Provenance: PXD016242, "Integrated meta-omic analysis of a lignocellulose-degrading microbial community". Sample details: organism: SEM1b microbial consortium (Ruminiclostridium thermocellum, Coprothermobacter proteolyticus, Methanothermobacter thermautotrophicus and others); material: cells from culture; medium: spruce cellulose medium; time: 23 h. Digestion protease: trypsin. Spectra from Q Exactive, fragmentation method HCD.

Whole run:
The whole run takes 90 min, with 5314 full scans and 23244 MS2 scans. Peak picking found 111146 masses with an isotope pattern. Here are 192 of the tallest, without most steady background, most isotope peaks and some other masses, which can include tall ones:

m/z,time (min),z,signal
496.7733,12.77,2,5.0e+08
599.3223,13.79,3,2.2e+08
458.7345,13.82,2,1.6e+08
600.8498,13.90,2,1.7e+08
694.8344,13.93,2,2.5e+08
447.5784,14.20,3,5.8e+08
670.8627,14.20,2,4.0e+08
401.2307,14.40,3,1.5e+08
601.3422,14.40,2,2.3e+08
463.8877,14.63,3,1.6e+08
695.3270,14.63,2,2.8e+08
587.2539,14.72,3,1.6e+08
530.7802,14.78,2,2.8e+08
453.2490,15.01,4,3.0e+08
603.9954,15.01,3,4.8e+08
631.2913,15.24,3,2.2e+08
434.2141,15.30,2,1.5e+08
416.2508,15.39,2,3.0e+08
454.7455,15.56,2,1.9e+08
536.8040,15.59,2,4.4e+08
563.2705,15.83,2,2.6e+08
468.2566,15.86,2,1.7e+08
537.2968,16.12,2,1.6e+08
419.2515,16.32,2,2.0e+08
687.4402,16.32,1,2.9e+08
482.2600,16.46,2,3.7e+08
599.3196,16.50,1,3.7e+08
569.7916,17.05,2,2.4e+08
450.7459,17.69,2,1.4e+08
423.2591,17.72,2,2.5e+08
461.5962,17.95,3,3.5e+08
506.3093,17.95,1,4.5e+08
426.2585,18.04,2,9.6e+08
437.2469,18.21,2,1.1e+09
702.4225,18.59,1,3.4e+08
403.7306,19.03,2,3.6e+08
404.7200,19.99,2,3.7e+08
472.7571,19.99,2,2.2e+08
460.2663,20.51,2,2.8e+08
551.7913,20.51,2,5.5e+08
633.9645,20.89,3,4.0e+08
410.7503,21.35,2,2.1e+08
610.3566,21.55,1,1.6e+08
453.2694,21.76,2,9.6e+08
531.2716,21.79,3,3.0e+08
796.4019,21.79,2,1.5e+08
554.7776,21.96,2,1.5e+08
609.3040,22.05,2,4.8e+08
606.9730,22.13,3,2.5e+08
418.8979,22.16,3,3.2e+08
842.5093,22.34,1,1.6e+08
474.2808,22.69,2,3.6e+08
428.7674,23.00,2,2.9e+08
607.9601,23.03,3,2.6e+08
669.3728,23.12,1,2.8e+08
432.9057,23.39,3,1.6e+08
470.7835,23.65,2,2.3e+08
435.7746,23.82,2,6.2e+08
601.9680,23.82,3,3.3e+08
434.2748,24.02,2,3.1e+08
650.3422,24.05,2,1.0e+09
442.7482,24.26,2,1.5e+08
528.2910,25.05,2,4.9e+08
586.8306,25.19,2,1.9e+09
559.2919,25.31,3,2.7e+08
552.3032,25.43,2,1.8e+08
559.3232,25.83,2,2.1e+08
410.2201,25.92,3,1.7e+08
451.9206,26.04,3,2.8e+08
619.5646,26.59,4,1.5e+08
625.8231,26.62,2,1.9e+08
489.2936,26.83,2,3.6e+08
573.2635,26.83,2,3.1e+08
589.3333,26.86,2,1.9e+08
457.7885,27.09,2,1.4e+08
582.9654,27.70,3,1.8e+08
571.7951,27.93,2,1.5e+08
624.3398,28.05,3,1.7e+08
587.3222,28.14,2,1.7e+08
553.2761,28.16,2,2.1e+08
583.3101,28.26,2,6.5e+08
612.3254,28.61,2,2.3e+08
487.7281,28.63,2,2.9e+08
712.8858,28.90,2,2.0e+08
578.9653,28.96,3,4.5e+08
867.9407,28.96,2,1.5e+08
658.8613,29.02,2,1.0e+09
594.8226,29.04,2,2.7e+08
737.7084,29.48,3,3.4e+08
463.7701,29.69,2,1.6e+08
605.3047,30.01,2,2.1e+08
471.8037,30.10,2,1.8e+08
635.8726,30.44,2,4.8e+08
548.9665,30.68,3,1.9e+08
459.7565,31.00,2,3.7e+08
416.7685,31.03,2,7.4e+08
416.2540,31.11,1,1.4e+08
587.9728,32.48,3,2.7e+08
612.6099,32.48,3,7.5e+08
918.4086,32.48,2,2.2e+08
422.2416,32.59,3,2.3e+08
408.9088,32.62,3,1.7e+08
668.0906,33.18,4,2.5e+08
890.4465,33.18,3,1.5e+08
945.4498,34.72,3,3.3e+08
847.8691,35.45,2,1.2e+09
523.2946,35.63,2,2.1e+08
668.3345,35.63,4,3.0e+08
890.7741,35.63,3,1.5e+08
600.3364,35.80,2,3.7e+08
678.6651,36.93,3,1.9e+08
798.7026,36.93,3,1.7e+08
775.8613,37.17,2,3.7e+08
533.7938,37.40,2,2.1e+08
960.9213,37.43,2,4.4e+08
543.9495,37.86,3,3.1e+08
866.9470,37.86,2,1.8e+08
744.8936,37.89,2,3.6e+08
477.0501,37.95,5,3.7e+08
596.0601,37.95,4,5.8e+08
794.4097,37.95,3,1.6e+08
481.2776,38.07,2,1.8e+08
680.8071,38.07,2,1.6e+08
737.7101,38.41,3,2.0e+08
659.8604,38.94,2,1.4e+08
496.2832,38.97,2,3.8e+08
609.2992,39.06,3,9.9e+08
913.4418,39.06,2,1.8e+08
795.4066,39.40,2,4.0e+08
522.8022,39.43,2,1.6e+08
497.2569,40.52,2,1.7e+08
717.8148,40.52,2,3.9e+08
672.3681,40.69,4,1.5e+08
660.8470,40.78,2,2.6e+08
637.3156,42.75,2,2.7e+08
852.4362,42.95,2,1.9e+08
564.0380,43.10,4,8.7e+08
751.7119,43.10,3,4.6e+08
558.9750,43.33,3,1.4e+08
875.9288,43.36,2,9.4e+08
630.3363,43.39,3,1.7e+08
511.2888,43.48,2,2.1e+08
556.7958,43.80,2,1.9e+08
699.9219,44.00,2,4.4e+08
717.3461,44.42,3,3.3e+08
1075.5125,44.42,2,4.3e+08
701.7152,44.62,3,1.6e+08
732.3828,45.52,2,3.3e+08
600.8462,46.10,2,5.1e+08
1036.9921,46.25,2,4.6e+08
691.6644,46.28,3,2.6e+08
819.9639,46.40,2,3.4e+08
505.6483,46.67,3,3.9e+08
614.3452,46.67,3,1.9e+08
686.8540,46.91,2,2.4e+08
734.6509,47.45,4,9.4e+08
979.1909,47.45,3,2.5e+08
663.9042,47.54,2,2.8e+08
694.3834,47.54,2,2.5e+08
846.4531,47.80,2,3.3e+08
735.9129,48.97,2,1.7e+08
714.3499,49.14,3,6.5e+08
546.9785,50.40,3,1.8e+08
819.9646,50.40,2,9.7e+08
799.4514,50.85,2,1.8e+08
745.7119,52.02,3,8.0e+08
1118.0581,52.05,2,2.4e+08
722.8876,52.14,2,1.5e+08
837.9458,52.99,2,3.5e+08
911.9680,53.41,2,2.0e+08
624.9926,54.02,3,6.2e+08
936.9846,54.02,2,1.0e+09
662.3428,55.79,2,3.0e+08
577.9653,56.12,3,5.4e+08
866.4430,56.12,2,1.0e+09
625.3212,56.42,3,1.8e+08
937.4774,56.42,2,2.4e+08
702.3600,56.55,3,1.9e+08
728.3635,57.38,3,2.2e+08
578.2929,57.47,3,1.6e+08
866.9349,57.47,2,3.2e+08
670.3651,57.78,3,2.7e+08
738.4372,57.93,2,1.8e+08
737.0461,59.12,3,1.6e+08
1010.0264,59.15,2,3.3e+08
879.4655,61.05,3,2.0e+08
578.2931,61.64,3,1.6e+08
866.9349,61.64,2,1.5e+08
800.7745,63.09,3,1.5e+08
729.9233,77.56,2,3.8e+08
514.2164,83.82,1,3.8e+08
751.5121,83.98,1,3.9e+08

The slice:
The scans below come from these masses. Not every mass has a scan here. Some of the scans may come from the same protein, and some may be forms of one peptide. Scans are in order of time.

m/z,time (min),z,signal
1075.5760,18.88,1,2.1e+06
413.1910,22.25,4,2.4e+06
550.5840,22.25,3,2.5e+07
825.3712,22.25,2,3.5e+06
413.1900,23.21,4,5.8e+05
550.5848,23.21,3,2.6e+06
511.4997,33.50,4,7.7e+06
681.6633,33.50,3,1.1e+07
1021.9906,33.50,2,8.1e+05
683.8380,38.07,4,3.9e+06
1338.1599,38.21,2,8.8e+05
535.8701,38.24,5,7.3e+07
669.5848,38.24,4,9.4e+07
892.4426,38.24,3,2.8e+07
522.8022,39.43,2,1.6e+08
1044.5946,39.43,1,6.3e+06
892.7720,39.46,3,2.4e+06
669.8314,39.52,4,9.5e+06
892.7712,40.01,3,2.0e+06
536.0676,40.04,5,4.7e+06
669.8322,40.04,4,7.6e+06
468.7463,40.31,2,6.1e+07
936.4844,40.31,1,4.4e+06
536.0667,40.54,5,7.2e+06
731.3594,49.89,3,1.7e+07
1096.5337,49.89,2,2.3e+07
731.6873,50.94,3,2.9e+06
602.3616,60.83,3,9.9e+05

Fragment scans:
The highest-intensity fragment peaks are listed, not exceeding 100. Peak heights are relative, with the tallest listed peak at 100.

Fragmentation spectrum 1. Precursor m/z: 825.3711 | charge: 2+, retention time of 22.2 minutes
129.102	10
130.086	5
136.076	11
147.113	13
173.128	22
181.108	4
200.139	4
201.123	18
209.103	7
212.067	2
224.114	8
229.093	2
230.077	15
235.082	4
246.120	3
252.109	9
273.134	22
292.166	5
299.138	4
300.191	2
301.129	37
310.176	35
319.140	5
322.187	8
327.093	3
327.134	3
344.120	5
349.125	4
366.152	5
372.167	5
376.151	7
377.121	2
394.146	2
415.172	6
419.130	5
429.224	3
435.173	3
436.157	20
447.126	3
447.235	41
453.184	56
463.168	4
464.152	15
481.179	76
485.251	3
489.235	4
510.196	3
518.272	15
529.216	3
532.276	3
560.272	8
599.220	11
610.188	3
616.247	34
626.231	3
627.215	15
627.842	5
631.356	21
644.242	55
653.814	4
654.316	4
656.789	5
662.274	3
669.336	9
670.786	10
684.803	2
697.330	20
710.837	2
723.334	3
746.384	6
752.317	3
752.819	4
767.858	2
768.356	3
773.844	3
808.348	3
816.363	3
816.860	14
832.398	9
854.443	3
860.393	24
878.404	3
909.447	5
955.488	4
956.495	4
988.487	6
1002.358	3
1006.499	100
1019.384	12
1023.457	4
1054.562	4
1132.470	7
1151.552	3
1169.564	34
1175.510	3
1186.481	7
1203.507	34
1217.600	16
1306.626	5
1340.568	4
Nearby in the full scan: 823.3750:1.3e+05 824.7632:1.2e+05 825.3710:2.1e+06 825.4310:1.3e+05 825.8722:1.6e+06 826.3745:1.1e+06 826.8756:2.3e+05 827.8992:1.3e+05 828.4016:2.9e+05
Peptide: DNNHYPYDLAHYK
Confidence: near certain
From: DUF1911 domain-containing protein (Cthe_1196, A3DEP9, Acetivibrio thermocellus)
Fragment assignments:
129.102,y1-H2O
130.086,y1-NH3
136.076,imm(Y)
147.113,y1
181.108,internal AH-CO
209.103,internal AH
212.067,b2-H2O
224.114,internal NH-CO
229.093,internal NN
230.077,b2
252.109,internal NH
273.134,internal HY-CO
292.166,y2-H2O
301.129,internal HY
310.176,y2
322.187,internal LAH
327.093,b3-NH3
344.120,b3
366.152,internal NNH
372.167,internal AHY
376.151,internal PYD
415.172,internal NHY
429.224,y3-H2O
447.235,y3
453.184,a4
463.168,b4-H2O
464.152,b4-NH3
481.179,b4
485.251,internal LAHY
489.235,internal PYDL
510.196,b8++
518.272,y4
529.216,internal NNHY
560.272,internal PYDLA
616.247,a5
626.231,b5-H2O
627.215,b5-NH3
631.356,y5
644.242,b5
653.814,y10++
654.316,y10++ 13C
662.274,b11-NH3++
670.786,b11++
697.330,internal PYDLAH
710.837,y11++
746.384,y6
752.317,b12++
752.819,b12++ 13C
767.858,y12++
768.356,y12++ 13C
816.363,precursor-H2O++
816.860,precursor-NH3++
909.447,y7
988.487,y8-H2O
1002.358,b8-NH3
1006.499,y8
1019.384,b8
1132.470,b9
1151.552,y9-H2O
1169.564,y9
1175.510,a10
1186.481,b10-NH3
1203.507,b10
1306.626,y10
1340.568,b11

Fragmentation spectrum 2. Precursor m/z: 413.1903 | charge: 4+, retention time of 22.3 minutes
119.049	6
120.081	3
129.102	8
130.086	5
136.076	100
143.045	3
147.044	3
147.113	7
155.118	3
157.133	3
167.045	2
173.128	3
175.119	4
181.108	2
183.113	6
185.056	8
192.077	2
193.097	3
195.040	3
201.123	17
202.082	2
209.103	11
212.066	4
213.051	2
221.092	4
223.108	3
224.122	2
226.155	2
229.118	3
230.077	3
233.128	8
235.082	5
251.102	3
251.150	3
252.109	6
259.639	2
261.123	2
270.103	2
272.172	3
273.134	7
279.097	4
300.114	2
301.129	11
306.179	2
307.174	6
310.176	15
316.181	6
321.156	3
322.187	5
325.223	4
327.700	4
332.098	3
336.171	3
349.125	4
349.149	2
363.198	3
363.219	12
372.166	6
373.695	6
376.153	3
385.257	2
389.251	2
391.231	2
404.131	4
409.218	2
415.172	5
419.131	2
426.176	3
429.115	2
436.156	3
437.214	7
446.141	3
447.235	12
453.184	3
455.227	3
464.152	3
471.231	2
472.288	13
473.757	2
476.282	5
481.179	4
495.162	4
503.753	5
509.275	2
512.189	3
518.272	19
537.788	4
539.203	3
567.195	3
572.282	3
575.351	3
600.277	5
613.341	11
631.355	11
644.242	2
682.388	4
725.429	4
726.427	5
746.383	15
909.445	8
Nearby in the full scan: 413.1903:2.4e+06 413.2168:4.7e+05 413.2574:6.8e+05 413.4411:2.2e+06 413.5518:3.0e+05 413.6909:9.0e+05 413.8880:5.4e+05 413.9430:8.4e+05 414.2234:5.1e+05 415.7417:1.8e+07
The same neutral mass as scan 1, in a different charge state and at about the same time. Recurring here: that scan's b5, y1, y2, y3, y4, y5, y6 and y7.
Peptide: DNNHYPYDLAHYK
Confidence: near certain
From: DUF1911 domain-containing protein (Cthe_1196, A3DEP9, Acetivibrio thermocellus)
Fragment assignments:
129.102,y1-H2O
130.086,y1-NH3
136.076,imm(Y)
147.113,y1
181.108,internal AH-CO
201.123,internal DL-CO
202.082,a2
209.103,internal AH
212.066,b2-H2O
213.051,b2-NH3
224.122,y3++
229.118,internal DL
230.077,b2
233.128,internal YP-CO
251.102,internal YD-CO
252.109,internal NH
259.639,y4++
261.123,internal YP
273.134,internal HY-CO
279.097,internal YD
301.129,internal HY
310.176,y2
316.181,y5++
322.187,internal LAH
336.171,y8+++
372.166,internal AHY
373.695,y6++
376.153,internal PYD
415.172,internal NHY
437.214,internal DLAH
447.235,y3
453.184,a4
455.227,y7++
464.152,b4-NH3
481.179,b4
503.753,y8++
518.272,y4
631.355,y5
644.242,b5
746.383,y6
909.445,y7

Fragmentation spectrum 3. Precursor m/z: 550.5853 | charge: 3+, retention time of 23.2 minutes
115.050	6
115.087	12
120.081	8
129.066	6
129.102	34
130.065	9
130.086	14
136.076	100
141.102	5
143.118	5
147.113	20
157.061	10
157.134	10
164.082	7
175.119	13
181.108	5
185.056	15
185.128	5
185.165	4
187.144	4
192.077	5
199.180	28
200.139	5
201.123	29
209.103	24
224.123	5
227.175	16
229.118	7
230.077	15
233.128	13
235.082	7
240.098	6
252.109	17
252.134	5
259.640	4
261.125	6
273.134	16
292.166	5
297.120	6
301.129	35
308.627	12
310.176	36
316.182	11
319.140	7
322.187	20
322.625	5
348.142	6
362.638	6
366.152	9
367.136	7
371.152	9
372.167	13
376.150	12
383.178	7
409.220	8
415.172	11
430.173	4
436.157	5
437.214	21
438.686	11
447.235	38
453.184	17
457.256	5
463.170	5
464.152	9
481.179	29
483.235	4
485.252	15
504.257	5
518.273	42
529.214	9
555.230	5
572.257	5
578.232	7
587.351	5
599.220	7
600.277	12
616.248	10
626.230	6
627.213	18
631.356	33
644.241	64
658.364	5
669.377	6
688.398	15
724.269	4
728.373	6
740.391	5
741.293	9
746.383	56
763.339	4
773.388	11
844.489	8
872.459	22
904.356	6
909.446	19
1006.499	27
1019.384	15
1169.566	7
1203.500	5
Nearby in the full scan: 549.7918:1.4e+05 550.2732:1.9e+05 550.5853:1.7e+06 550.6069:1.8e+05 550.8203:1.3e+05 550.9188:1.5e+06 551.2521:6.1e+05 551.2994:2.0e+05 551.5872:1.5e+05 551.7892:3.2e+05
Same neutral mass as scan 2, at another charge. The peaks in common include that scan's y3, y3++, y4, y4++, y5, y5++, y6 and y7.
Peptide: DNNHYPYDLAHYK
Confidence: very likely
From: DUF1911 domain-containing protein (Cthe_1196, A3DEP9, Acetivibrio thermocellus)
Fragment assignments:
129.102,y1-H2O
130.086,y1-NH3
136.076,imm(Y)
147.113,y1
157.134,internal LA-CO
181.108,internal AH-CO
185.128,internal LA
201.123,internal DL-CO
209.103,internal AH
224.123,y3++
229.118,internal DL
230.077,b2
233.128,internal YP-CO
252.109,internal NH
259.640,y4++
261.125,internal YP
273.134,internal HY-CO
292.166,y2-H2O
301.129,internal HY
310.176,y2
316.182,y5++
322.187,internal LAH
322.625,b5++
362.638,b6-NH3++
366.152,internal NNH
371.152,b6++
372.167,internal AHY
376.150,internal PYD
415.172,internal NHY
437.214,internal DLAH
447.235,y3
453.184,a4
463.170,b4-H2O
464.152,b4-NH3
481.179,b4
485.252,internal LAHY
518.273,y4
529.214,internal NNHY
616.248,a5
626.230,b5-H2O
627.213,b5-NH3
631.356,y5
644.241,b5
724.269,b6-NH3
728.373,y6-H2O
741.293,b6
746.383,y6
904.356,b7
909.446,y7
1006.499,y8
1019.384,b8
1169.566,y9
1203.500,b10

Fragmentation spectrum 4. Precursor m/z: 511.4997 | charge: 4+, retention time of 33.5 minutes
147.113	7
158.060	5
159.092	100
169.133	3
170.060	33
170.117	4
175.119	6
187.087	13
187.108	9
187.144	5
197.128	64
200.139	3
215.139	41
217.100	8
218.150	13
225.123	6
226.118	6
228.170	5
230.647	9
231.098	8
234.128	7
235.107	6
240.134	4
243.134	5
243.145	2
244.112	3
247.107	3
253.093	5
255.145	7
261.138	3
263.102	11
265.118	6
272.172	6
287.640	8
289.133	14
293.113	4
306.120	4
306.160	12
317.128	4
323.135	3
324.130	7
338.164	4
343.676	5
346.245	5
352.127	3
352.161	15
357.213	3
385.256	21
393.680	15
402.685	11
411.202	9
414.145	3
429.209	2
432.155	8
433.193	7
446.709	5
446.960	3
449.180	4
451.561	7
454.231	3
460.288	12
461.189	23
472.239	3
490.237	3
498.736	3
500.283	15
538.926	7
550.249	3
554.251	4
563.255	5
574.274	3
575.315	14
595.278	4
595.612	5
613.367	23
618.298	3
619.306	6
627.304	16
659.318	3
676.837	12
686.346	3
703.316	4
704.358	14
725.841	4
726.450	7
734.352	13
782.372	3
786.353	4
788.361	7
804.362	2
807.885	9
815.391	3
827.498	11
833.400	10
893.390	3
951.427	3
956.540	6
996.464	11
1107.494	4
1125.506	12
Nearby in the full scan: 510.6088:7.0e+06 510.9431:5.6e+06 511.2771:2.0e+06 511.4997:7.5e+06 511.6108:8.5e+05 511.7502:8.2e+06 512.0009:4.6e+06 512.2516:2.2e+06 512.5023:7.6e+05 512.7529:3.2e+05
Peptide: EIWFDVKEYEEDNKAK
Confidence: near certain
From: DUF1911 domain-containing protein (Cthe_1196, A3DEP9, Acetivibrio thermocellus)
Fragment assignments:
147.113,y1
159.092,imm(W)
200.139,y2-H2O
215.139,a2
218.150,y2
225.123,b2-H2O
228.170,internal VK
230.647,y4++
235.107,internal FD-CO
243.134,b2
243.145,internal NK
263.102,internal FD
265.118,internal EY-CO
293.113,internal EY
343.676,y6-H2O++
346.245,y3
357.213,internal VKE
411.202,b3-H2O
429.209,b3
449.180,internal WFD
451.561,y11+++
460.288,y4
472.239,internal DVKE
498.736,y8++
538.926,y13+++
550.249,internal KEYE
554.251,y9-H2O++
563.255,y9++
575.315,y5
618.298,y10-H2O++
627.304,y10++
676.837,y11++
686.346,y6-H2O
704.358,y6
734.352,y12++
807.885,y13++
815.391,y7-H2O
833.400,y7
996.464,y8
1107.494,y9-H2O
1125.506,y9

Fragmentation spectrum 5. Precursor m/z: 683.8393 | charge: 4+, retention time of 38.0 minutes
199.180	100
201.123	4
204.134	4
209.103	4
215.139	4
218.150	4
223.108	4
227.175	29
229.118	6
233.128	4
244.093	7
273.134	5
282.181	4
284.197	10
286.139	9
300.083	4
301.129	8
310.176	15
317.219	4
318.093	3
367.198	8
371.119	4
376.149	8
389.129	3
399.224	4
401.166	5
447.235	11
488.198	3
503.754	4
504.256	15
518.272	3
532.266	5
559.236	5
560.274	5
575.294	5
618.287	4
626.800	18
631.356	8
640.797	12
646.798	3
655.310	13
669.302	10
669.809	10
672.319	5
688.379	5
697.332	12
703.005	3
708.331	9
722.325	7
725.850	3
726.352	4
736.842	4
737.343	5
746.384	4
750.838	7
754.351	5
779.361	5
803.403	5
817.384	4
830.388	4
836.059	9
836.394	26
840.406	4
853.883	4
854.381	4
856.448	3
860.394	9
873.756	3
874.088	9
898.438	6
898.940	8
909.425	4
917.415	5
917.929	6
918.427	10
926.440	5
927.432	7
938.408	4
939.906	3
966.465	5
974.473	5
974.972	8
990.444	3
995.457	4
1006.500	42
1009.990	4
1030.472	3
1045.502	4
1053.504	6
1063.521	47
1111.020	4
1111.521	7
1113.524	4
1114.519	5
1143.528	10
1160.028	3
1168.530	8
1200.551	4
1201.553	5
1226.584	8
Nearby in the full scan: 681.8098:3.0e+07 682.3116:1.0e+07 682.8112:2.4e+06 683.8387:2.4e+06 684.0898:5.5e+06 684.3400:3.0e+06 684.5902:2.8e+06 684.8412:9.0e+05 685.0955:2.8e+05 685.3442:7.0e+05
Peptide: ILGLDDSALKDNNHYPYDLAH(cam)YK
Confidence: likely
Alternatives: ILGLDDSALKDNNHYPYDLAHYK(cam) [long shot]
From: DUF1911 domain-containing protein (Cthe_1196, A3DEP9, Acetivibrio thermocellus), if the peptide is right
Fragment assignments for the leading candidate:
199.180,a2
227.175,b2
284.197,b3
286.139,internal GLD
300.083,internal DDS-H2O
310.176,y2
318.093,internal DDS
376.149,internal PYD
389.129,internal DDSA
399.224,internal LGLD
401.166,internal GLDD
504.256,y3
532.266,y8++
560.274,internal PYDLA
575.294,y4
688.379,y5
754.351,internal PYDLAH(cam)
779.361,y19+++
803.403,y6
836.059,y21+++
836.394,y21+++ 13C
853.883,y13++
854.381,y13++ 13C
873.756,y22+++
874.088,y22+++ 13C
917.929,y14++
918.427,y14++ 13C
966.465,y7
974.473,y15++
974.972,y15++ 13C
1009.990,y16++
1045.502,y8-H2O
1053.504,y17++
1063.521,y8
1111.020,y18++
1111.521,y18++ 13C
1160.028,y19-NH3++
1168.530,y19++
1226.584,y9

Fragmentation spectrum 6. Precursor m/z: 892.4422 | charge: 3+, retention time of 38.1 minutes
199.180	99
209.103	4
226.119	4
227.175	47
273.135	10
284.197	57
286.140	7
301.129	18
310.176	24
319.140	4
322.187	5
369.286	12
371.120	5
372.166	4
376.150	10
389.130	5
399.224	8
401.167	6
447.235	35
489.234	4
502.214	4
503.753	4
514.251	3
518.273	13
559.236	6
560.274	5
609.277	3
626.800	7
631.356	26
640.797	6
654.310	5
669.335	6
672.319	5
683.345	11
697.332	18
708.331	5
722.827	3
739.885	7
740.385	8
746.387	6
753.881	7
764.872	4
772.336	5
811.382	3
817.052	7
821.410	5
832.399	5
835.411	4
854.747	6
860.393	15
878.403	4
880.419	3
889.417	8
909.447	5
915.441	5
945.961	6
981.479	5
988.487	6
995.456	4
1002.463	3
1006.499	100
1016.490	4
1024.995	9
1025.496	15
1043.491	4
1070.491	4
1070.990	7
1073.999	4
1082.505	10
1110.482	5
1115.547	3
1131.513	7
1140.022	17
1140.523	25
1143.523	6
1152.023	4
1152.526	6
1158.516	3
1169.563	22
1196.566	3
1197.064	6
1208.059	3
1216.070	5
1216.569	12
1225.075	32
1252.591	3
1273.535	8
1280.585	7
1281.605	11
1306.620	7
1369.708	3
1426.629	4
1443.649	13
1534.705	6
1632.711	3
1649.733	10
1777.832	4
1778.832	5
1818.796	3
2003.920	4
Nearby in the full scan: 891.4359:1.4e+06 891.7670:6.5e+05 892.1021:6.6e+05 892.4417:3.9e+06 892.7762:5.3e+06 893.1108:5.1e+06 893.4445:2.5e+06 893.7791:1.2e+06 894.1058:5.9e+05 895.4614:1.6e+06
Against scan 3, this peptide measures about 1025.57 Da heavier. The peaks in common include scan 3's y2, y3, y4, y5, y6, y7, y8 and y9. Moved by the same mass, divided by the ion's charge: that scan's b5++ to 835.411 (b15++ here).
Peptide: ILGLDDSALKDNNHYPYDLAHYK
Confidence: near certain
From: DUF1911 domain-containing protein (Cthe_1196, A3DEP9, Acetivibrio thermocellus)
Fragment assignments:
199.180,a2
209.103,internal AH
227.175,b2
273.135,internal HY-CO
284.197,b3
286.140,internal GLD
301.129,internal HY
310.176,y2
322.187,internal LAH
372.166,internal AHY
376.150,internal PYD
389.130,internal DDSA
399.224,internal LGLD
401.167,internal GLDD
447.235,y3
489.234,internal PYDL
503.753,y8++
518.273,y4
560.274,internal PYDLA
631.356,y5
697.332,internal PYDLAH
746.387,y6
753.881,b14++
817.052,y21+++
835.411,b15++
854.747,y22+++
880.419,y14-H2O++
889.417,y14++
909.447,y7
945.961,y15++
981.479,y16++
988.487,y8-H2O
1006.499,y8
1016.490,y17-NH3++
1024.995,y17++
1025.496,y17++ 13C
1073.999,y18-NH3++
1082.505,y18++
1131.513,y19-NH3++
1140.022,y19++
1140.523,y19++ 13C
1152.526,y9-NH3
1169.563,y9
1196.566,y20++
1197.064,y20++ 13C
1216.070,y21-H2O++
1216.569,y21-NH3++
1225.075,y21++
1281.605,y22++
1306.620,y10
1369.708,b13
1534.705,y12
1632.711,y13-NH3
1649.733,y13
1777.832,y14
1778.832,y14 13C

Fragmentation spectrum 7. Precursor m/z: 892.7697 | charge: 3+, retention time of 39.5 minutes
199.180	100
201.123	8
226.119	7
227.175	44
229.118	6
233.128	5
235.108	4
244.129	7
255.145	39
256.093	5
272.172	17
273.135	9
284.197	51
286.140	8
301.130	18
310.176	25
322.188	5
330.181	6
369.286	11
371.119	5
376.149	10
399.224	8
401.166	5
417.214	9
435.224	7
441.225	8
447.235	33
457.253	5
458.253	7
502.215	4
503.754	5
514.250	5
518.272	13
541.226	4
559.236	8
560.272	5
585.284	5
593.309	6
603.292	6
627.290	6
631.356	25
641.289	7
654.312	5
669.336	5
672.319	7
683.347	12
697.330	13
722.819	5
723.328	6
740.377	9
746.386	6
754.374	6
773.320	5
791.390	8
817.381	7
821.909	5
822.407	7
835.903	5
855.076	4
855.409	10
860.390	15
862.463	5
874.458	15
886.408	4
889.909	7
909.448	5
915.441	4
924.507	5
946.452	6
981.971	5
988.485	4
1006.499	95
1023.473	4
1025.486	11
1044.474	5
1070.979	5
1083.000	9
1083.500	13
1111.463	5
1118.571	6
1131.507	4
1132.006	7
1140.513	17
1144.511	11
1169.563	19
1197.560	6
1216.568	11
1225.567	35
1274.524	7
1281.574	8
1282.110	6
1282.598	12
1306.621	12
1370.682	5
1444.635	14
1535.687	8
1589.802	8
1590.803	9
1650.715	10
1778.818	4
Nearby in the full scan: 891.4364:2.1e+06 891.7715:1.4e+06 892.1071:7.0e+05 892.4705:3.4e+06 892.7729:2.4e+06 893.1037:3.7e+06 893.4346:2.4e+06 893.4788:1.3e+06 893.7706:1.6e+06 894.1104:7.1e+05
Relative to scan 6, the neutral mass is about 0.98 Da heavier. The peaks in common include scan 6's y4, y5, y6, y7, y8, y8++, y9 and y10. Moved by the same mass, divided by the ion's charge: scan 6's b13 to 1370.682, b14++ to 754.374, b15++ to 835.903, y12 to 1535.687, y13 to 1650.715.
Peptide: ILGLDDSALKDN(deam)NHYPYDLAHYK
Confidence: toss-up
Alternatives: ILGLDDSALKDNN(deam)HYPYDLAHYK [toss-up]
From: DUF1911 domain-containing protein (Cthe_1196, A3DEP9, Acetivibrio thermocellus)
Fragment assignments for the leading candidate:
199.180,a2
201.123,internal LD-CO
227.175,b2
229.118,internal LD
244.129,internal KD
273.135,internal HY-CO
284.197,b3
286.140,internal GLD
301.130,internal HY
310.176,y2
322.188,internal LAH
376.149,internal PYD
399.224,internal LGLD
401.166,internal GLDD
447.235,y3
503.754,y8++
518.272,y4
560.272,internal PYDLA
585.284,y9++
631.356,y5
697.330,internal PYDLAH
746.386,y6
754.374,b14++
817.381,y21+++
835.903,b15++
855.076,y22+++
855.409,y22+++ 13C
889.909,y14++
909.448,y7
946.452,y15++
981.971,y16++
988.485,y8-H2O
1006.499,y8
1023.473,b18++
1025.486,y17++
1083.000,y18++
1083.500,y18++ 13C
1131.507,y19-H2O++
1132.006,y19-NH3++
1140.513,y19++
1169.563,y9
1216.568,y21-H2O++
1225.567,y21++
1282.110,y22++
1306.621,y10
1370.682,b13
1535.687,y12
1650.715,y13
1778.818,y14

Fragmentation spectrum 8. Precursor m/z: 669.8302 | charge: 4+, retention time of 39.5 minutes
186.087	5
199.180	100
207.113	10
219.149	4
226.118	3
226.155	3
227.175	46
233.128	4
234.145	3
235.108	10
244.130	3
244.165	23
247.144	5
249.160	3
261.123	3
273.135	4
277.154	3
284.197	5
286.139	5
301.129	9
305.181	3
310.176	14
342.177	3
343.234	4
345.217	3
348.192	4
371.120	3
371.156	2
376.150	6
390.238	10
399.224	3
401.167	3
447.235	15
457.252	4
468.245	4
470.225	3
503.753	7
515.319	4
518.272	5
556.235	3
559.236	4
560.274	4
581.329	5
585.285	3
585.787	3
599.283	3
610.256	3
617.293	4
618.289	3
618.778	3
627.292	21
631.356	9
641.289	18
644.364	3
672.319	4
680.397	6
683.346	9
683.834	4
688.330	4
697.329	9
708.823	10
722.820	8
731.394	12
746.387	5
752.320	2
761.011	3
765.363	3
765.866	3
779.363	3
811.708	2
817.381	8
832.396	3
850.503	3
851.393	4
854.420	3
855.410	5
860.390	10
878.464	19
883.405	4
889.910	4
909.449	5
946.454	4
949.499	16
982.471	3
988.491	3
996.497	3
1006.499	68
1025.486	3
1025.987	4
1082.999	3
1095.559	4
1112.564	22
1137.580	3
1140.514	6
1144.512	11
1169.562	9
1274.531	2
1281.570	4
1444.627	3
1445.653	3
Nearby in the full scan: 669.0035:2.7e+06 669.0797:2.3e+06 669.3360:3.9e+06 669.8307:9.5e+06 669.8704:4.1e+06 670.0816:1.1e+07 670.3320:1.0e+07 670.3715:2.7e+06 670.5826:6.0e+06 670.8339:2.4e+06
Peptide: ILGLDDSALKDNN(deam)HYPYDLAHYK
Confidence: toss-up
Alternatives: ILGLDDSALKDN(deam)NHYPYDLAHYK [toss-up]
From: DUF1911 domain-containing protein (Cthe_1196, A3DEP9, Acetivibrio thermocellus)
Fragment assignments for the leading candidate:
199.180,a2
227.175,b2
233.128,internal YP-CO
244.130,internal KD
261.123,internal YP
273.135,internal HY-CO
284.197,b3
286.139,internal GLD
301.129,internal HY
310.176,y2
376.150,internal PYD
399.224,internal LGLD
401.167,internal GLDD
447.235,y3
503.753,y8++
518.272,y4
560.274,internal PYDLA
585.285,y9++
585.787,y9++ 13C
631.356,y5
697.329,internal PYDLAH
746.387,y6
817.381,y21+++
889.910,y14++
909.449,y7
946.454,y15++
988.491,y8-H2O
1006.499,y8
1025.486,y17++
1025.987,y17++ 13C
1082.999,y18++
1140.514,y19++
1169.562,y9

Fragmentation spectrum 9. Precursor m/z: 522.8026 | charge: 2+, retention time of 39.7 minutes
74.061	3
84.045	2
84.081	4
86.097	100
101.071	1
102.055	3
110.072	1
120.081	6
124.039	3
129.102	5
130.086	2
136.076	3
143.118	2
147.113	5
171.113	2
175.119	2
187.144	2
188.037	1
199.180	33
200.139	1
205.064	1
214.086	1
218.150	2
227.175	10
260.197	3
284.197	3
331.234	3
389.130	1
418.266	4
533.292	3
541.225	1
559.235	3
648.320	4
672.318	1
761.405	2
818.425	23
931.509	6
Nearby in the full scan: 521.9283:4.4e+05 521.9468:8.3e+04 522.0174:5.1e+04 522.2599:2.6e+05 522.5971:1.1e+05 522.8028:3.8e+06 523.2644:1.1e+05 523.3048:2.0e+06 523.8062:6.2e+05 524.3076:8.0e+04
Compared with scan 6, this peptide measures about 1630.71 Da lighter. Shared peaks include scan 6's b2 and b3. Shifted by that mass: that scan's y14 to 147.113 (y1 here).
Peptide: ILGLDDSALK
Confidence: near certain
From: DUF1911 domain-containing protein (Cthe_1196, A3DEP9, Acetivibrio thermocellus)
Fragment assignments:
84.081,imm(K-NH3)
86.097,imm(L/I)
129.102,y1-H2O
130.086,y1-NH3
143.118,internal LG-CO
147.113,y1
171.113,internal LG
199.180,a2
227.175,b2
260.197,y2
284.197,b3
331.234,y3
389.130,internal DDSA
418.266,y4
533.292,y5
648.320,y6
761.405,y7
818.425,y8
931.509,y9

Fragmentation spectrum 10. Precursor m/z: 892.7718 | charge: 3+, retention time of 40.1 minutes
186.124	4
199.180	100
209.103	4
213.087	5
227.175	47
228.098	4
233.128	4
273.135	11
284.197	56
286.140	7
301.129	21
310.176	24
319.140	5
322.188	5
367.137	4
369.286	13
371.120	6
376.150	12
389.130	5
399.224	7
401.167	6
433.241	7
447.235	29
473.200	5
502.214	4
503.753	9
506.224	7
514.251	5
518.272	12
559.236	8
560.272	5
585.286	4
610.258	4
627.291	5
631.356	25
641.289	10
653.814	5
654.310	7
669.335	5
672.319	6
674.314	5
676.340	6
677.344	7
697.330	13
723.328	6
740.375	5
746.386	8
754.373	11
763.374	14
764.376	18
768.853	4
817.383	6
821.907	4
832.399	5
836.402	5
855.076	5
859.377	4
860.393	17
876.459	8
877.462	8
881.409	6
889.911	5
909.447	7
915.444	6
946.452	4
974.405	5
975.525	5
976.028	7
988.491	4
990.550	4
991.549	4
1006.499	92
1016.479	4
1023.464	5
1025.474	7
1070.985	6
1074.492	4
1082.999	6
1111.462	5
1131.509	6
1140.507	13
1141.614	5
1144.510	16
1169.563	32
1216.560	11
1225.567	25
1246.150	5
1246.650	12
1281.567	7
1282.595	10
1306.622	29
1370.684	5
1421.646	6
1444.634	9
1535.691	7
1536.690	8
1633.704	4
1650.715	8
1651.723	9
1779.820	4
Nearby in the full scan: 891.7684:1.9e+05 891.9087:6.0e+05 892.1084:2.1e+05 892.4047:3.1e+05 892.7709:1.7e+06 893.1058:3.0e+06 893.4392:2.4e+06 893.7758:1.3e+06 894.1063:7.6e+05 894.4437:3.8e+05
Compared with scan 6, the neutral mass is about 0.99 Da heavier. Shared peaks include that scan's y4, y5, y6, y7, y8, y8++, y9 and y10. Shifted by that mass, divided by the ion's charge: that scan's b13 to 1370.684, b14++ to 754.373, y12 to 1535.691, y13 to 1650.715, y14++ to 889.911.
Peptide: ILGLDDSALKDNN(deam)HYPYDLAHYK
Confidence: very likely
Alternatives: ILGLDDSALKDN(deam)NHYPYDLAHYK [long shot]
From: DUF1911 domain-containing protein (Cthe_1196, A3DEP9, Acetivibrio thermocellus)
Fragment assignments for the leading candidate:
199.180,a2
209.103,internal AH
227.175,b2
273.135,internal HY-CO
284.197,b3
286.140,internal GLD
301.129,internal HY
310.176,y2
322.188,internal LAH
367.137,internal NN(deam)H
376.150,internal PYD
389.130,internal DDSA
399.224,internal LGLD
401.167,internal GLDD
447.235,y3
473.200,internal KDNN(deam)
503.753,y8++
518.272,y4
560.272,internal PYDLA
585.286,y9++
631.356,y5
653.814,y10++
654.310,y10++ 13C
697.330,internal PYDLAH
746.386,y6
754.373,b14++
817.383,y21+++
855.076,y22+++
889.911,y14++
909.447,y7
946.452,y15++
988.491,y8-H2O
1006.499,y8
1016.479,y17-H2O++
1074.492,y18-NH3++
1082.999,y18++
1131.509,y19-H2O++
1140.507,y19++
1141.614,b11
1169.563,y9
1216.560,y21-H2O++
1225.567,y21++
1306.622,y10
1370.684,b13
1421.646,y11
1535.691,y12
1536.690,y12 13C
1633.704,y13-NH3
1650.715,y13
1651.723,y13 13C

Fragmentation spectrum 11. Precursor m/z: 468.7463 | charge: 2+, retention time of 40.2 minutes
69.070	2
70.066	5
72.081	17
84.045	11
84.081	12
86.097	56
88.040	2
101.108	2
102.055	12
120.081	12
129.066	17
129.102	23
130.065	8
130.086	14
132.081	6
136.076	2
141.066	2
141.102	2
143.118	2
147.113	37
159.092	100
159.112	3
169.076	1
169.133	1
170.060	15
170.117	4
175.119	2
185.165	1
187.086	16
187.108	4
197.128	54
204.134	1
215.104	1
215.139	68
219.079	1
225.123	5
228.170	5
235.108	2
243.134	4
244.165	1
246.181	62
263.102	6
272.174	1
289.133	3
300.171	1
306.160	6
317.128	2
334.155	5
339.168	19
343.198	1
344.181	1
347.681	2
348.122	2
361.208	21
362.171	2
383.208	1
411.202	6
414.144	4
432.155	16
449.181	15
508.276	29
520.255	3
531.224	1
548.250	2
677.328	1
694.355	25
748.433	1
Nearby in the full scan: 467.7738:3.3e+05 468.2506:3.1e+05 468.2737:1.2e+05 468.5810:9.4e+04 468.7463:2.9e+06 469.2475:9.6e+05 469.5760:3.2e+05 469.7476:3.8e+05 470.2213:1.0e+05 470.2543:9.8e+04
Peptide: EIWFDVK
Confidence: near certain
From: DUF1911 domain-containing protein (Cthe_1196, A3DEP9, Acetivibrio thermocellus)
Fragment assignments:
72.081,imm(V)
84.045,imm(E-H2O)
84.081,imm(K-NH3)
86.097,imm(L/I)
88.040,imm(D)
101.108,imm(K)
102.055,a1
120.081,imm(F)
129.102,y1-H2O
130.086,y1-NH3
147.113,y1
159.092,imm(W)
187.108,internal DV-CO
215.104,internal DV
215.139,a2
225.123,b2-H2O
228.170,y2-H2O
235.108,internal FD-CO
243.134,b2
246.181,y2
263.102,internal FD
272.174,internal IW-CO
300.171,internal IW
306.160,internal WF-CO
334.155,internal WF
339.168,y5-NH3++
343.198,y3-H2O
344.181,y3-NH3
347.681,y5++
361.208,y3
362.171,internal FDV
411.202,b3-H2O
449.181,internal WFD
508.276,y4
548.250,internal WFDV
677.328,y5-NH3
694.355,y5

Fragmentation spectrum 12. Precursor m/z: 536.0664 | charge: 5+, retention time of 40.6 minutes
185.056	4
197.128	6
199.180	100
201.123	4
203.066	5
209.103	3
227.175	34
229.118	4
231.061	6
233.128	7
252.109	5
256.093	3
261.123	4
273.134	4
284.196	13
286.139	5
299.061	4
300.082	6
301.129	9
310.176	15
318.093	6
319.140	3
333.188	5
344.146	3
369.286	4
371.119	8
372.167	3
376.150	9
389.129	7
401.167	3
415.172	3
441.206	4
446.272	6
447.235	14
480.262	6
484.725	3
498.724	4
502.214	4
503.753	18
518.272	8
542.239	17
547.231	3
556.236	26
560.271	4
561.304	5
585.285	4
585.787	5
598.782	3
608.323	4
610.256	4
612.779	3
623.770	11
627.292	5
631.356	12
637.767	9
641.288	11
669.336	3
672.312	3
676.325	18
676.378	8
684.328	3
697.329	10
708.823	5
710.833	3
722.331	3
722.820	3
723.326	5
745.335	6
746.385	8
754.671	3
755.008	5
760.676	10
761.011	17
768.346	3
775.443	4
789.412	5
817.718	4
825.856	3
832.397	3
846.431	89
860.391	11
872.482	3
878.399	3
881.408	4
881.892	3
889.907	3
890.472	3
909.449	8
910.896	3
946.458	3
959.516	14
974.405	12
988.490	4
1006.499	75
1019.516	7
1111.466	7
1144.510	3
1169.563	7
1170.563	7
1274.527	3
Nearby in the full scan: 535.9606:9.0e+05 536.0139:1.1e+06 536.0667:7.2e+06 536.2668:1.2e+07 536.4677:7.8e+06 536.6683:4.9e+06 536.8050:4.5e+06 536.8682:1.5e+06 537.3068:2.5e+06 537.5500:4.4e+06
Same neutral mass as scan 10, at another charge and at about the same time. A modification may sit on another residue here, which would move the fragments between the two sites. Recurring here: that scan's y6, y7, y8, y8++, y9, y9++, y14++ and y15++.
Peptide: ILGLDDSALKDN(deam)NHYPYDLAHYK
Confidence: likely
Alternatives: ILGLDDSALKDNN(deam)HYPYDLAHYK [long shot]
From: DUF1911 domain-containing protein (Cthe_1196, A3DEP9, Acetivibrio thermocellus)
Fragment assignments for the leading candidate:
199.180,a2
227.175,b2
284.196,b3
286.139,internal GLD
300.082,internal DDS-H2O
310.176,y2
318.093,internal DDS
344.146,internal LDD
372.167,internal AHY
376.150,internal PYD
389.129,internal DDSA
401.167,internal GLDD
415.172,internal NHY
447.235,y3
503.753,y8++
518.272,y4
560.271,internal PYDLA
585.285,y9++
585.787,y9++ 13C
631.356,y5
697.329,internal PYDLAH
710.833,y11++
722.331,y18+++
746.385,y6
760.676,y19+++
761.011,y19+++ 13C
768.346,y12++
825.856,y13++
889.907,y14++
909.449,y7
946.458,y15++
988.490,y8-H2O
1006.499,y8
1169.563,y9
1170.563,y9 13C

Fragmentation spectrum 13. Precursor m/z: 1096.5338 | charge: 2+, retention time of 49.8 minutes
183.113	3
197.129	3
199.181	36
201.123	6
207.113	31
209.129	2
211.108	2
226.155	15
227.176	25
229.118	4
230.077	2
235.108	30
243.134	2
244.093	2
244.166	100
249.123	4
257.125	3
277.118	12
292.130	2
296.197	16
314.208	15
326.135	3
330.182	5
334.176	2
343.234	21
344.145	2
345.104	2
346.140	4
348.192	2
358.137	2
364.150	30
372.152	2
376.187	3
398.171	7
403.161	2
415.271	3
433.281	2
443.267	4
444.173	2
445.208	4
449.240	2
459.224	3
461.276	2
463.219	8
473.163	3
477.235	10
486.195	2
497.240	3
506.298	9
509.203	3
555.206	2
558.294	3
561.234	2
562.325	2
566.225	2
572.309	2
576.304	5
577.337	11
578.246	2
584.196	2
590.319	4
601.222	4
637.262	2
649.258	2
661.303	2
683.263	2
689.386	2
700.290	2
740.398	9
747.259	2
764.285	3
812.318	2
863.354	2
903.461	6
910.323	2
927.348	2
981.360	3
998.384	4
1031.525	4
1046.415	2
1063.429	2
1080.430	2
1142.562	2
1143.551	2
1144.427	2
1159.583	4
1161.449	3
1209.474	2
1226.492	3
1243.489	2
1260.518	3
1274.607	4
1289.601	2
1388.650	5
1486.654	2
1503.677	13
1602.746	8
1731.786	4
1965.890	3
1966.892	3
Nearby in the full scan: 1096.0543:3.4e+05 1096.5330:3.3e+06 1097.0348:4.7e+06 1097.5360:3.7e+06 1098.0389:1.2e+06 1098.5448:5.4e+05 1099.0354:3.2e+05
Peptide: LISFEVDNDQQYYAYVPK
Confidence: near certain
From: DUF1911 domain-containing protein (Cthe_1196, A3DEP9, Acetivibrio thermocellus)
Fragment assignments:
183.113,internal IS-H2O
197.129,internal VP
199.181,a2
201.123,internal IS
207.113,internal SF-CO
211.108,internal EV-H2O
226.155,y2-H2O
227.176,b2
229.118,internal EV
230.077,internal DN
235.108,internal SF
244.093,internal DQ
244.166,y2
249.123,internal FE-CO
257.125,internal QQ
277.118,internal FE
292.130,internal QY
296.197,b3-H2O
314.208,b3
326.135,internal EVD-H2O
330.182,internal ISF-H2O
334.176,internal AYV
343.234,y3
344.145,internal EVD
345.104,internal DND
346.140,internal SFE-H2O
348.192,internal ISF
358.137,internal NDQ
364.150,internal SFE
372.152,internal DQQ
376.187,internal FEV
398.171,internal YYA
433.281,a4
443.267,b4-H2O
444.173,internal VDND
461.276,b4
463.219,internal SFEV
473.163,internal DNDQ
477.235,internal ISFE
486.195,internal NDQQ
497.240,internal YAYV
506.298,y4
561.234,internal YYAY
562.325,a5
572.309,b5-H2O
577.337,y5
590.319,b5
689.386,b6
740.398,y6
903.461,y7
1031.525,y8
1142.562,y9-NH3
1159.583,y9
1274.607,y10
1289.601,b11
1388.650,y11
1486.654,y12-NH3
1503.677,y12
1602.746,y13
1731.786,y14
1965.890,y16
1966.892,y16 13C

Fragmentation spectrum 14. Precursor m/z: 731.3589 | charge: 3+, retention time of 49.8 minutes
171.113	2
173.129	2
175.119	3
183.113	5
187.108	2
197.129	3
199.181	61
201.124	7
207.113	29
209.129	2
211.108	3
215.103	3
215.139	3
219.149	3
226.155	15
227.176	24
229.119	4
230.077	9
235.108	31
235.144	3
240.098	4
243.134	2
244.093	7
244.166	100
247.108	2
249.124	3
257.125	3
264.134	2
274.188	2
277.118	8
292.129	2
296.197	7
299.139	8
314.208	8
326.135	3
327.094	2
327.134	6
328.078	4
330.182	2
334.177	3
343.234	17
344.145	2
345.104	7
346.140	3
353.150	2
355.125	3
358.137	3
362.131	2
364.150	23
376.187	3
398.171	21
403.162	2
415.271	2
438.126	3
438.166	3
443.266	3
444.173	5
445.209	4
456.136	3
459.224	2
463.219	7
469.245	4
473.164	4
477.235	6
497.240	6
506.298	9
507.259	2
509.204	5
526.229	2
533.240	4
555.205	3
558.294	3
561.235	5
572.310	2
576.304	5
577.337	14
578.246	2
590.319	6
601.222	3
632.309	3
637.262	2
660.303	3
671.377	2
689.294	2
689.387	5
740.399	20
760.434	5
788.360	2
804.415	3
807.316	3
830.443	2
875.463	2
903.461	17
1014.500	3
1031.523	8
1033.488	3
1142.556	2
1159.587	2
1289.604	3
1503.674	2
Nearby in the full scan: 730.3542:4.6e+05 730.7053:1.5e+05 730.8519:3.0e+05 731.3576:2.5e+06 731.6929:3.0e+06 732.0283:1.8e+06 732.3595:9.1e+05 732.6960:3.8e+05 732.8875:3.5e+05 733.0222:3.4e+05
Same neutral mass as scan 13, in a different charge state and at about the same time. Recurring here: scan 13's y3, y4, y5, y6, y7, y8, y9 and y12.
Peptide: LISFEVDNDQQYYAYVPK
Confidence: near certain
From: DUF1911 domain-containing protein (Cthe_1196, A3DEP9, Acetivibrio thermocellus)
Fragment assignments:
173.129,internal IS-CO
183.113,internal IS-H2O
187.108,internal VD-CO
197.129,internal VP
199.181,a2
201.124,internal IS
207.113,internal SF-CO
211.108,internal EV-H2O
215.103,internal VD
226.155,y2-H2O
227.176,b2
229.119,internal EV
230.077,internal DN
235.108,internal SF
244.093,internal DQ
244.166,y2
249.124,internal FE-CO
257.125,internal QQ
264.134,internal QY-CO
277.118,internal FE
292.129,internal QY
296.197,b3-H2O
299.139,internal YY-CO
314.208,b3
326.135,internal EVD-H2O
327.134,internal YY
334.177,internal AYV
343.234,y3
344.145,internal EVD
345.104,internal DND
346.140,internal SFE-H2O
358.137,internal NDQ
364.150,internal SFE
376.187,internal FEV
398.171,internal YYA
443.266,b4-H2O
444.173,internal VDND
463.219,internal SFEV
473.164,internal DNDQ
477.235,internal ISFE
497.240,internal YAYV
506.298,y4
526.229,internal QYYA
561.235,internal YYAY
572.310,b5-H2O
577.337,y5
590.319,b5
671.377,b6-H2O
689.387,b6
740.399,y6
804.415,b7
903.461,y7
1014.500,y8-NH3
1031.523,y8
1033.488,b9
1142.556,y9-NH3
1159.587,y9
1289.604,b11
1503.674,y12

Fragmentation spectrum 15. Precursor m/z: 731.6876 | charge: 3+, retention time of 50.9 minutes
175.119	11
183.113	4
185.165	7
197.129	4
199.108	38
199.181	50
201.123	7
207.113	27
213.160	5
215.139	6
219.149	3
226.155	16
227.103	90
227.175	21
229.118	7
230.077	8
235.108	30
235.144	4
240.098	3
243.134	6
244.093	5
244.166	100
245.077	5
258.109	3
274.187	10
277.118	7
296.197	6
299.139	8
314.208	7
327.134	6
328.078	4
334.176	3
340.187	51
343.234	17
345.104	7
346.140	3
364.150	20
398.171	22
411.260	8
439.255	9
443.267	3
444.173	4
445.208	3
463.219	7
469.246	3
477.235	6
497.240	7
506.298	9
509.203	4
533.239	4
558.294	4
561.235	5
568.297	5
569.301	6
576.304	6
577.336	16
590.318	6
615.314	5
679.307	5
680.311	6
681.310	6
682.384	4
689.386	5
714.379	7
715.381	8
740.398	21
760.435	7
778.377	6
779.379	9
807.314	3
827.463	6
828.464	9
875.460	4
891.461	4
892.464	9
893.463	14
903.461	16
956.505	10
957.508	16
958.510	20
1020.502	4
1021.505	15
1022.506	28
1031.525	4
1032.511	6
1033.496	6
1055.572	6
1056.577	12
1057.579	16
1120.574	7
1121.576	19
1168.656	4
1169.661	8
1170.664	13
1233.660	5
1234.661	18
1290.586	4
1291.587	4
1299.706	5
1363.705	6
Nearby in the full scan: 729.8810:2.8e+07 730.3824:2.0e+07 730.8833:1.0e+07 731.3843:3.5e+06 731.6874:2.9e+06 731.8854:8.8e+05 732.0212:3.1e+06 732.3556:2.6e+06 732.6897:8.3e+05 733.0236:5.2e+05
Compared with scan 14, this peptide measures about 0.99 Da heavier. Recurring here: scan 14's b5, b6, y2, y3, y4, y5, y6 and y7. Moved by the same mass: scan 14's b11 to 1290.586, y8 to 1032.511.
Peptide: LISFEVDNDQQ(deam)YYAYVPK
Confidence: toss-up
Alternatives: LISFEVDNDQ(deam)QYYAYVPK [long shot]; LISFEVDN(deam)DQQYYAYVPK [long shot]
From: DUF1911 domain-containing protein (Cthe_1196, A3DEP9, Acetivibrio thermocellus)
Fragment assignments for the leading candidate:
199.181,a2
226.155,y2-H2O
227.175,b2
244.166,y2
296.197,b3-H2O
314.208,b3
334.176,internal AYV
343.234,y3
345.104,internal DND
346.140,internal SFE-H2O
364.150,internal SFE
398.171,internal YYA
443.267,b4-H2O
444.173,internal VDND
463.219,internal SFEV
477.235,internal ISFE
497.240,internal YAYV
506.298,y4
561.235,internal YYAY
577.336,y5
590.318,b5
689.386,b6
740.398,y6
903.461,y7
1032.511,y8
1290.586,b11
1291.587,b11 13C

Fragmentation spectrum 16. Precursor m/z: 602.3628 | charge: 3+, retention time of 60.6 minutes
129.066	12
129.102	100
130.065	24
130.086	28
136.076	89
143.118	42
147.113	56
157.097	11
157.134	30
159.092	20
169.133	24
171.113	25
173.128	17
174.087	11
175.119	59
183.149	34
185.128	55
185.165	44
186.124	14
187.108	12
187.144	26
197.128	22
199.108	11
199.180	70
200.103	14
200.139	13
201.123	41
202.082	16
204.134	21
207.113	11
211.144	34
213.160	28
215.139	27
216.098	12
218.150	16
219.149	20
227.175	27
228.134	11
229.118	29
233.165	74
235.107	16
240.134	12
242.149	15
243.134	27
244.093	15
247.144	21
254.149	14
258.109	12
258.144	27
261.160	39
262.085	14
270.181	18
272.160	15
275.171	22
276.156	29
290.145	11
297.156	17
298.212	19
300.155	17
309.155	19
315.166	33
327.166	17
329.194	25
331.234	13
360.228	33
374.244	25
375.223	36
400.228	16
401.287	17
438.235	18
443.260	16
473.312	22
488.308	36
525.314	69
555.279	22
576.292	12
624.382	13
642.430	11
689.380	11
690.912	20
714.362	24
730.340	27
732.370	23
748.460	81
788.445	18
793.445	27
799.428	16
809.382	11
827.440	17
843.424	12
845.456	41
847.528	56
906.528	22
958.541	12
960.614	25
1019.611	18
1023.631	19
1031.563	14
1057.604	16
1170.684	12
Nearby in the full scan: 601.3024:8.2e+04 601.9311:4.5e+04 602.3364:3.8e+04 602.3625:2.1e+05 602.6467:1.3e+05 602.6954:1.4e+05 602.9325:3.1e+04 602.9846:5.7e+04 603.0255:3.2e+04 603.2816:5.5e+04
Peptide: AKNM(ox)LGTIIVFLLVEK
Confidence: near certain
From: DUF1911 domain-containing protein (Cthe_1196, A3DEP9, Acetivibrio thermocellus)
Fragment assignments:
129.102,y1-H2O
130.086,y1-NH3
147.113,y1
200.139,b2
254.149,internal LGT-H2O
258.144,y2-H2O
272.160,internal LGT
276.156,y2
297.156,b3-NH3
360.228,internal IVF
374.244,internal FLL
375.223,y3
473.312,internal IIVF
488.308,y4
714.362,b7-H2O
732.370,b7
748.460,y6
827.440,b8-H2O
845.456,b8
847.528,y7
958.541,b9
960.614,y8
1057.604,b10

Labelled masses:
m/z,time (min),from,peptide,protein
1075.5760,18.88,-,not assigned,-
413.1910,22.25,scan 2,DNNHYPYDLAHYK,DUF1911 domain-containing protein (A3DEP9)
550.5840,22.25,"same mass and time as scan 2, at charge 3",DNNHYPYDLAHYK,DUF1911 domain-containing protein (A3DEP9)
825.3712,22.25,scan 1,DNNHYPYDLAHYK,DUF1911 domain-containing protein (A3DEP9)
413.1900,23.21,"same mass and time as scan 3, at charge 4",DNNHYPYDLAHYK,DUF1911 domain-containing protein (A3DEP9)
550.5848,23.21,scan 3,DNNHYPYDLAHYK,DUF1911 domain-containing protein (A3DEP9)
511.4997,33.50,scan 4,EIWFDVKEYEEDNKAK,DUF1911 domain-containing protein (A3DEP9)
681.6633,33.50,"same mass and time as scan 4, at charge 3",EIWFDVKEYEEDNKAK,DUF1911 domain-containing protein (A3DEP9)
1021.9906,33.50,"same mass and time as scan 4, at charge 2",EIWFDVKEYEEDNKAK,DUF1911 domain-containing protein (A3DEP9)
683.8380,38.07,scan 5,ILGLDDSALKDNNHYPYDLAH(cam)YK (uncertain),"DUF1911 domain-containing protein (A3DEP9), if the peptide is right"
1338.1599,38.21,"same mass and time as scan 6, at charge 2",ILGLDDSALKDNNHYPYDLAHYK,DUF1911 domain-containing protein (A3DEP9)
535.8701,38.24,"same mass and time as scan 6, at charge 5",ILGLDDSALKDNNHYPYDLAHYK,DUF1911 domain-containing protein (A3DEP9)
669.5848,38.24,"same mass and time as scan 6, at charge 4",ILGLDDSALKDNNHYPYDLAHYK,DUF1911 domain-containing protein (A3DEP9)
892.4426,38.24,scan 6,ILGLDDSALKDNNHYPYDLAHYK,DUF1911 domain-containing protein (A3DEP9)
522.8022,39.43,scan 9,ILGLDDSALK,DUF1911 domain-containing protein (A3DEP9)
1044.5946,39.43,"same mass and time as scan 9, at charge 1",ILGLDDSALK,DUF1911 domain-containing protein (A3DEP9)
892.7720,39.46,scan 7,ILGLDDSALKDN(deam)NHYPYDLAHYK (site uncertain),DUF1911 domain-containing protein (A3DEP9)
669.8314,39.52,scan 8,ILGLDDSALKDNN(deam)HYPYDLAHYK (site uncertain),DUF1911 domain-containing protein (A3DEP9)
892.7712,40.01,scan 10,ILGLDDSALKDNN(deam)HYPYDLAHYK (site uncertain),DUF1911 domain-containing protein (A3DEP9)
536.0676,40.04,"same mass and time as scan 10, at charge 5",ILGLDDSALKDNN(deam)HYPYDLAHYK (site uncertain),DUF1911 domain-containing protein (A3DEP9)
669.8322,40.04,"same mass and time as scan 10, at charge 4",ILGLDDSALKDNN(deam)HYPYDLAHYK (site uncertain),DUF1911 domain-containing protein (A3DEP9)
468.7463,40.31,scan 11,EIWFDVK,DUF1911 domain-containing protein (A3DEP9)
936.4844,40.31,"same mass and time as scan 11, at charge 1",EIWFDVK,DUF1911 domain-containing protein (A3DEP9)
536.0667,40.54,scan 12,ILGLDDSALKDN(deam)NHYPYDLAHYK (site uncertain),DUF1911 domain-containing protein (A3DEP9)
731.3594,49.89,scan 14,LISFEVDNDQQYYAYVPK,DUF1911 domain-containing protein (A3DEP9)
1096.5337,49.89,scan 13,LISFEVDNDQQYYAYVPK,DUF1911 domain-containing protein (A3DEP9)
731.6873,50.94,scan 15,LISFEVDNDQQ(deam)YYAYVPK (site uncertain),DUF1911 domain-containing protein (A3DEP9)
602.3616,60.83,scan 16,AKNM(ox)LGTIIVFLLVEK,DUF1911 domain-containing protein (A3DEP9)

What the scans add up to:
- Scans 1, 2, 3, 4, 6, 7, 8, 9, 10, 11, 12, 13, 14, 15 and 16: 7 peptides of DUF1911 domain-containing protein (Cthe_1196, A3DEP9, Acetivibrio thermocellus). These scans cover residues 224-246, 315-344 and 374-391 of its 412 residues. Scan 5 may belong here too.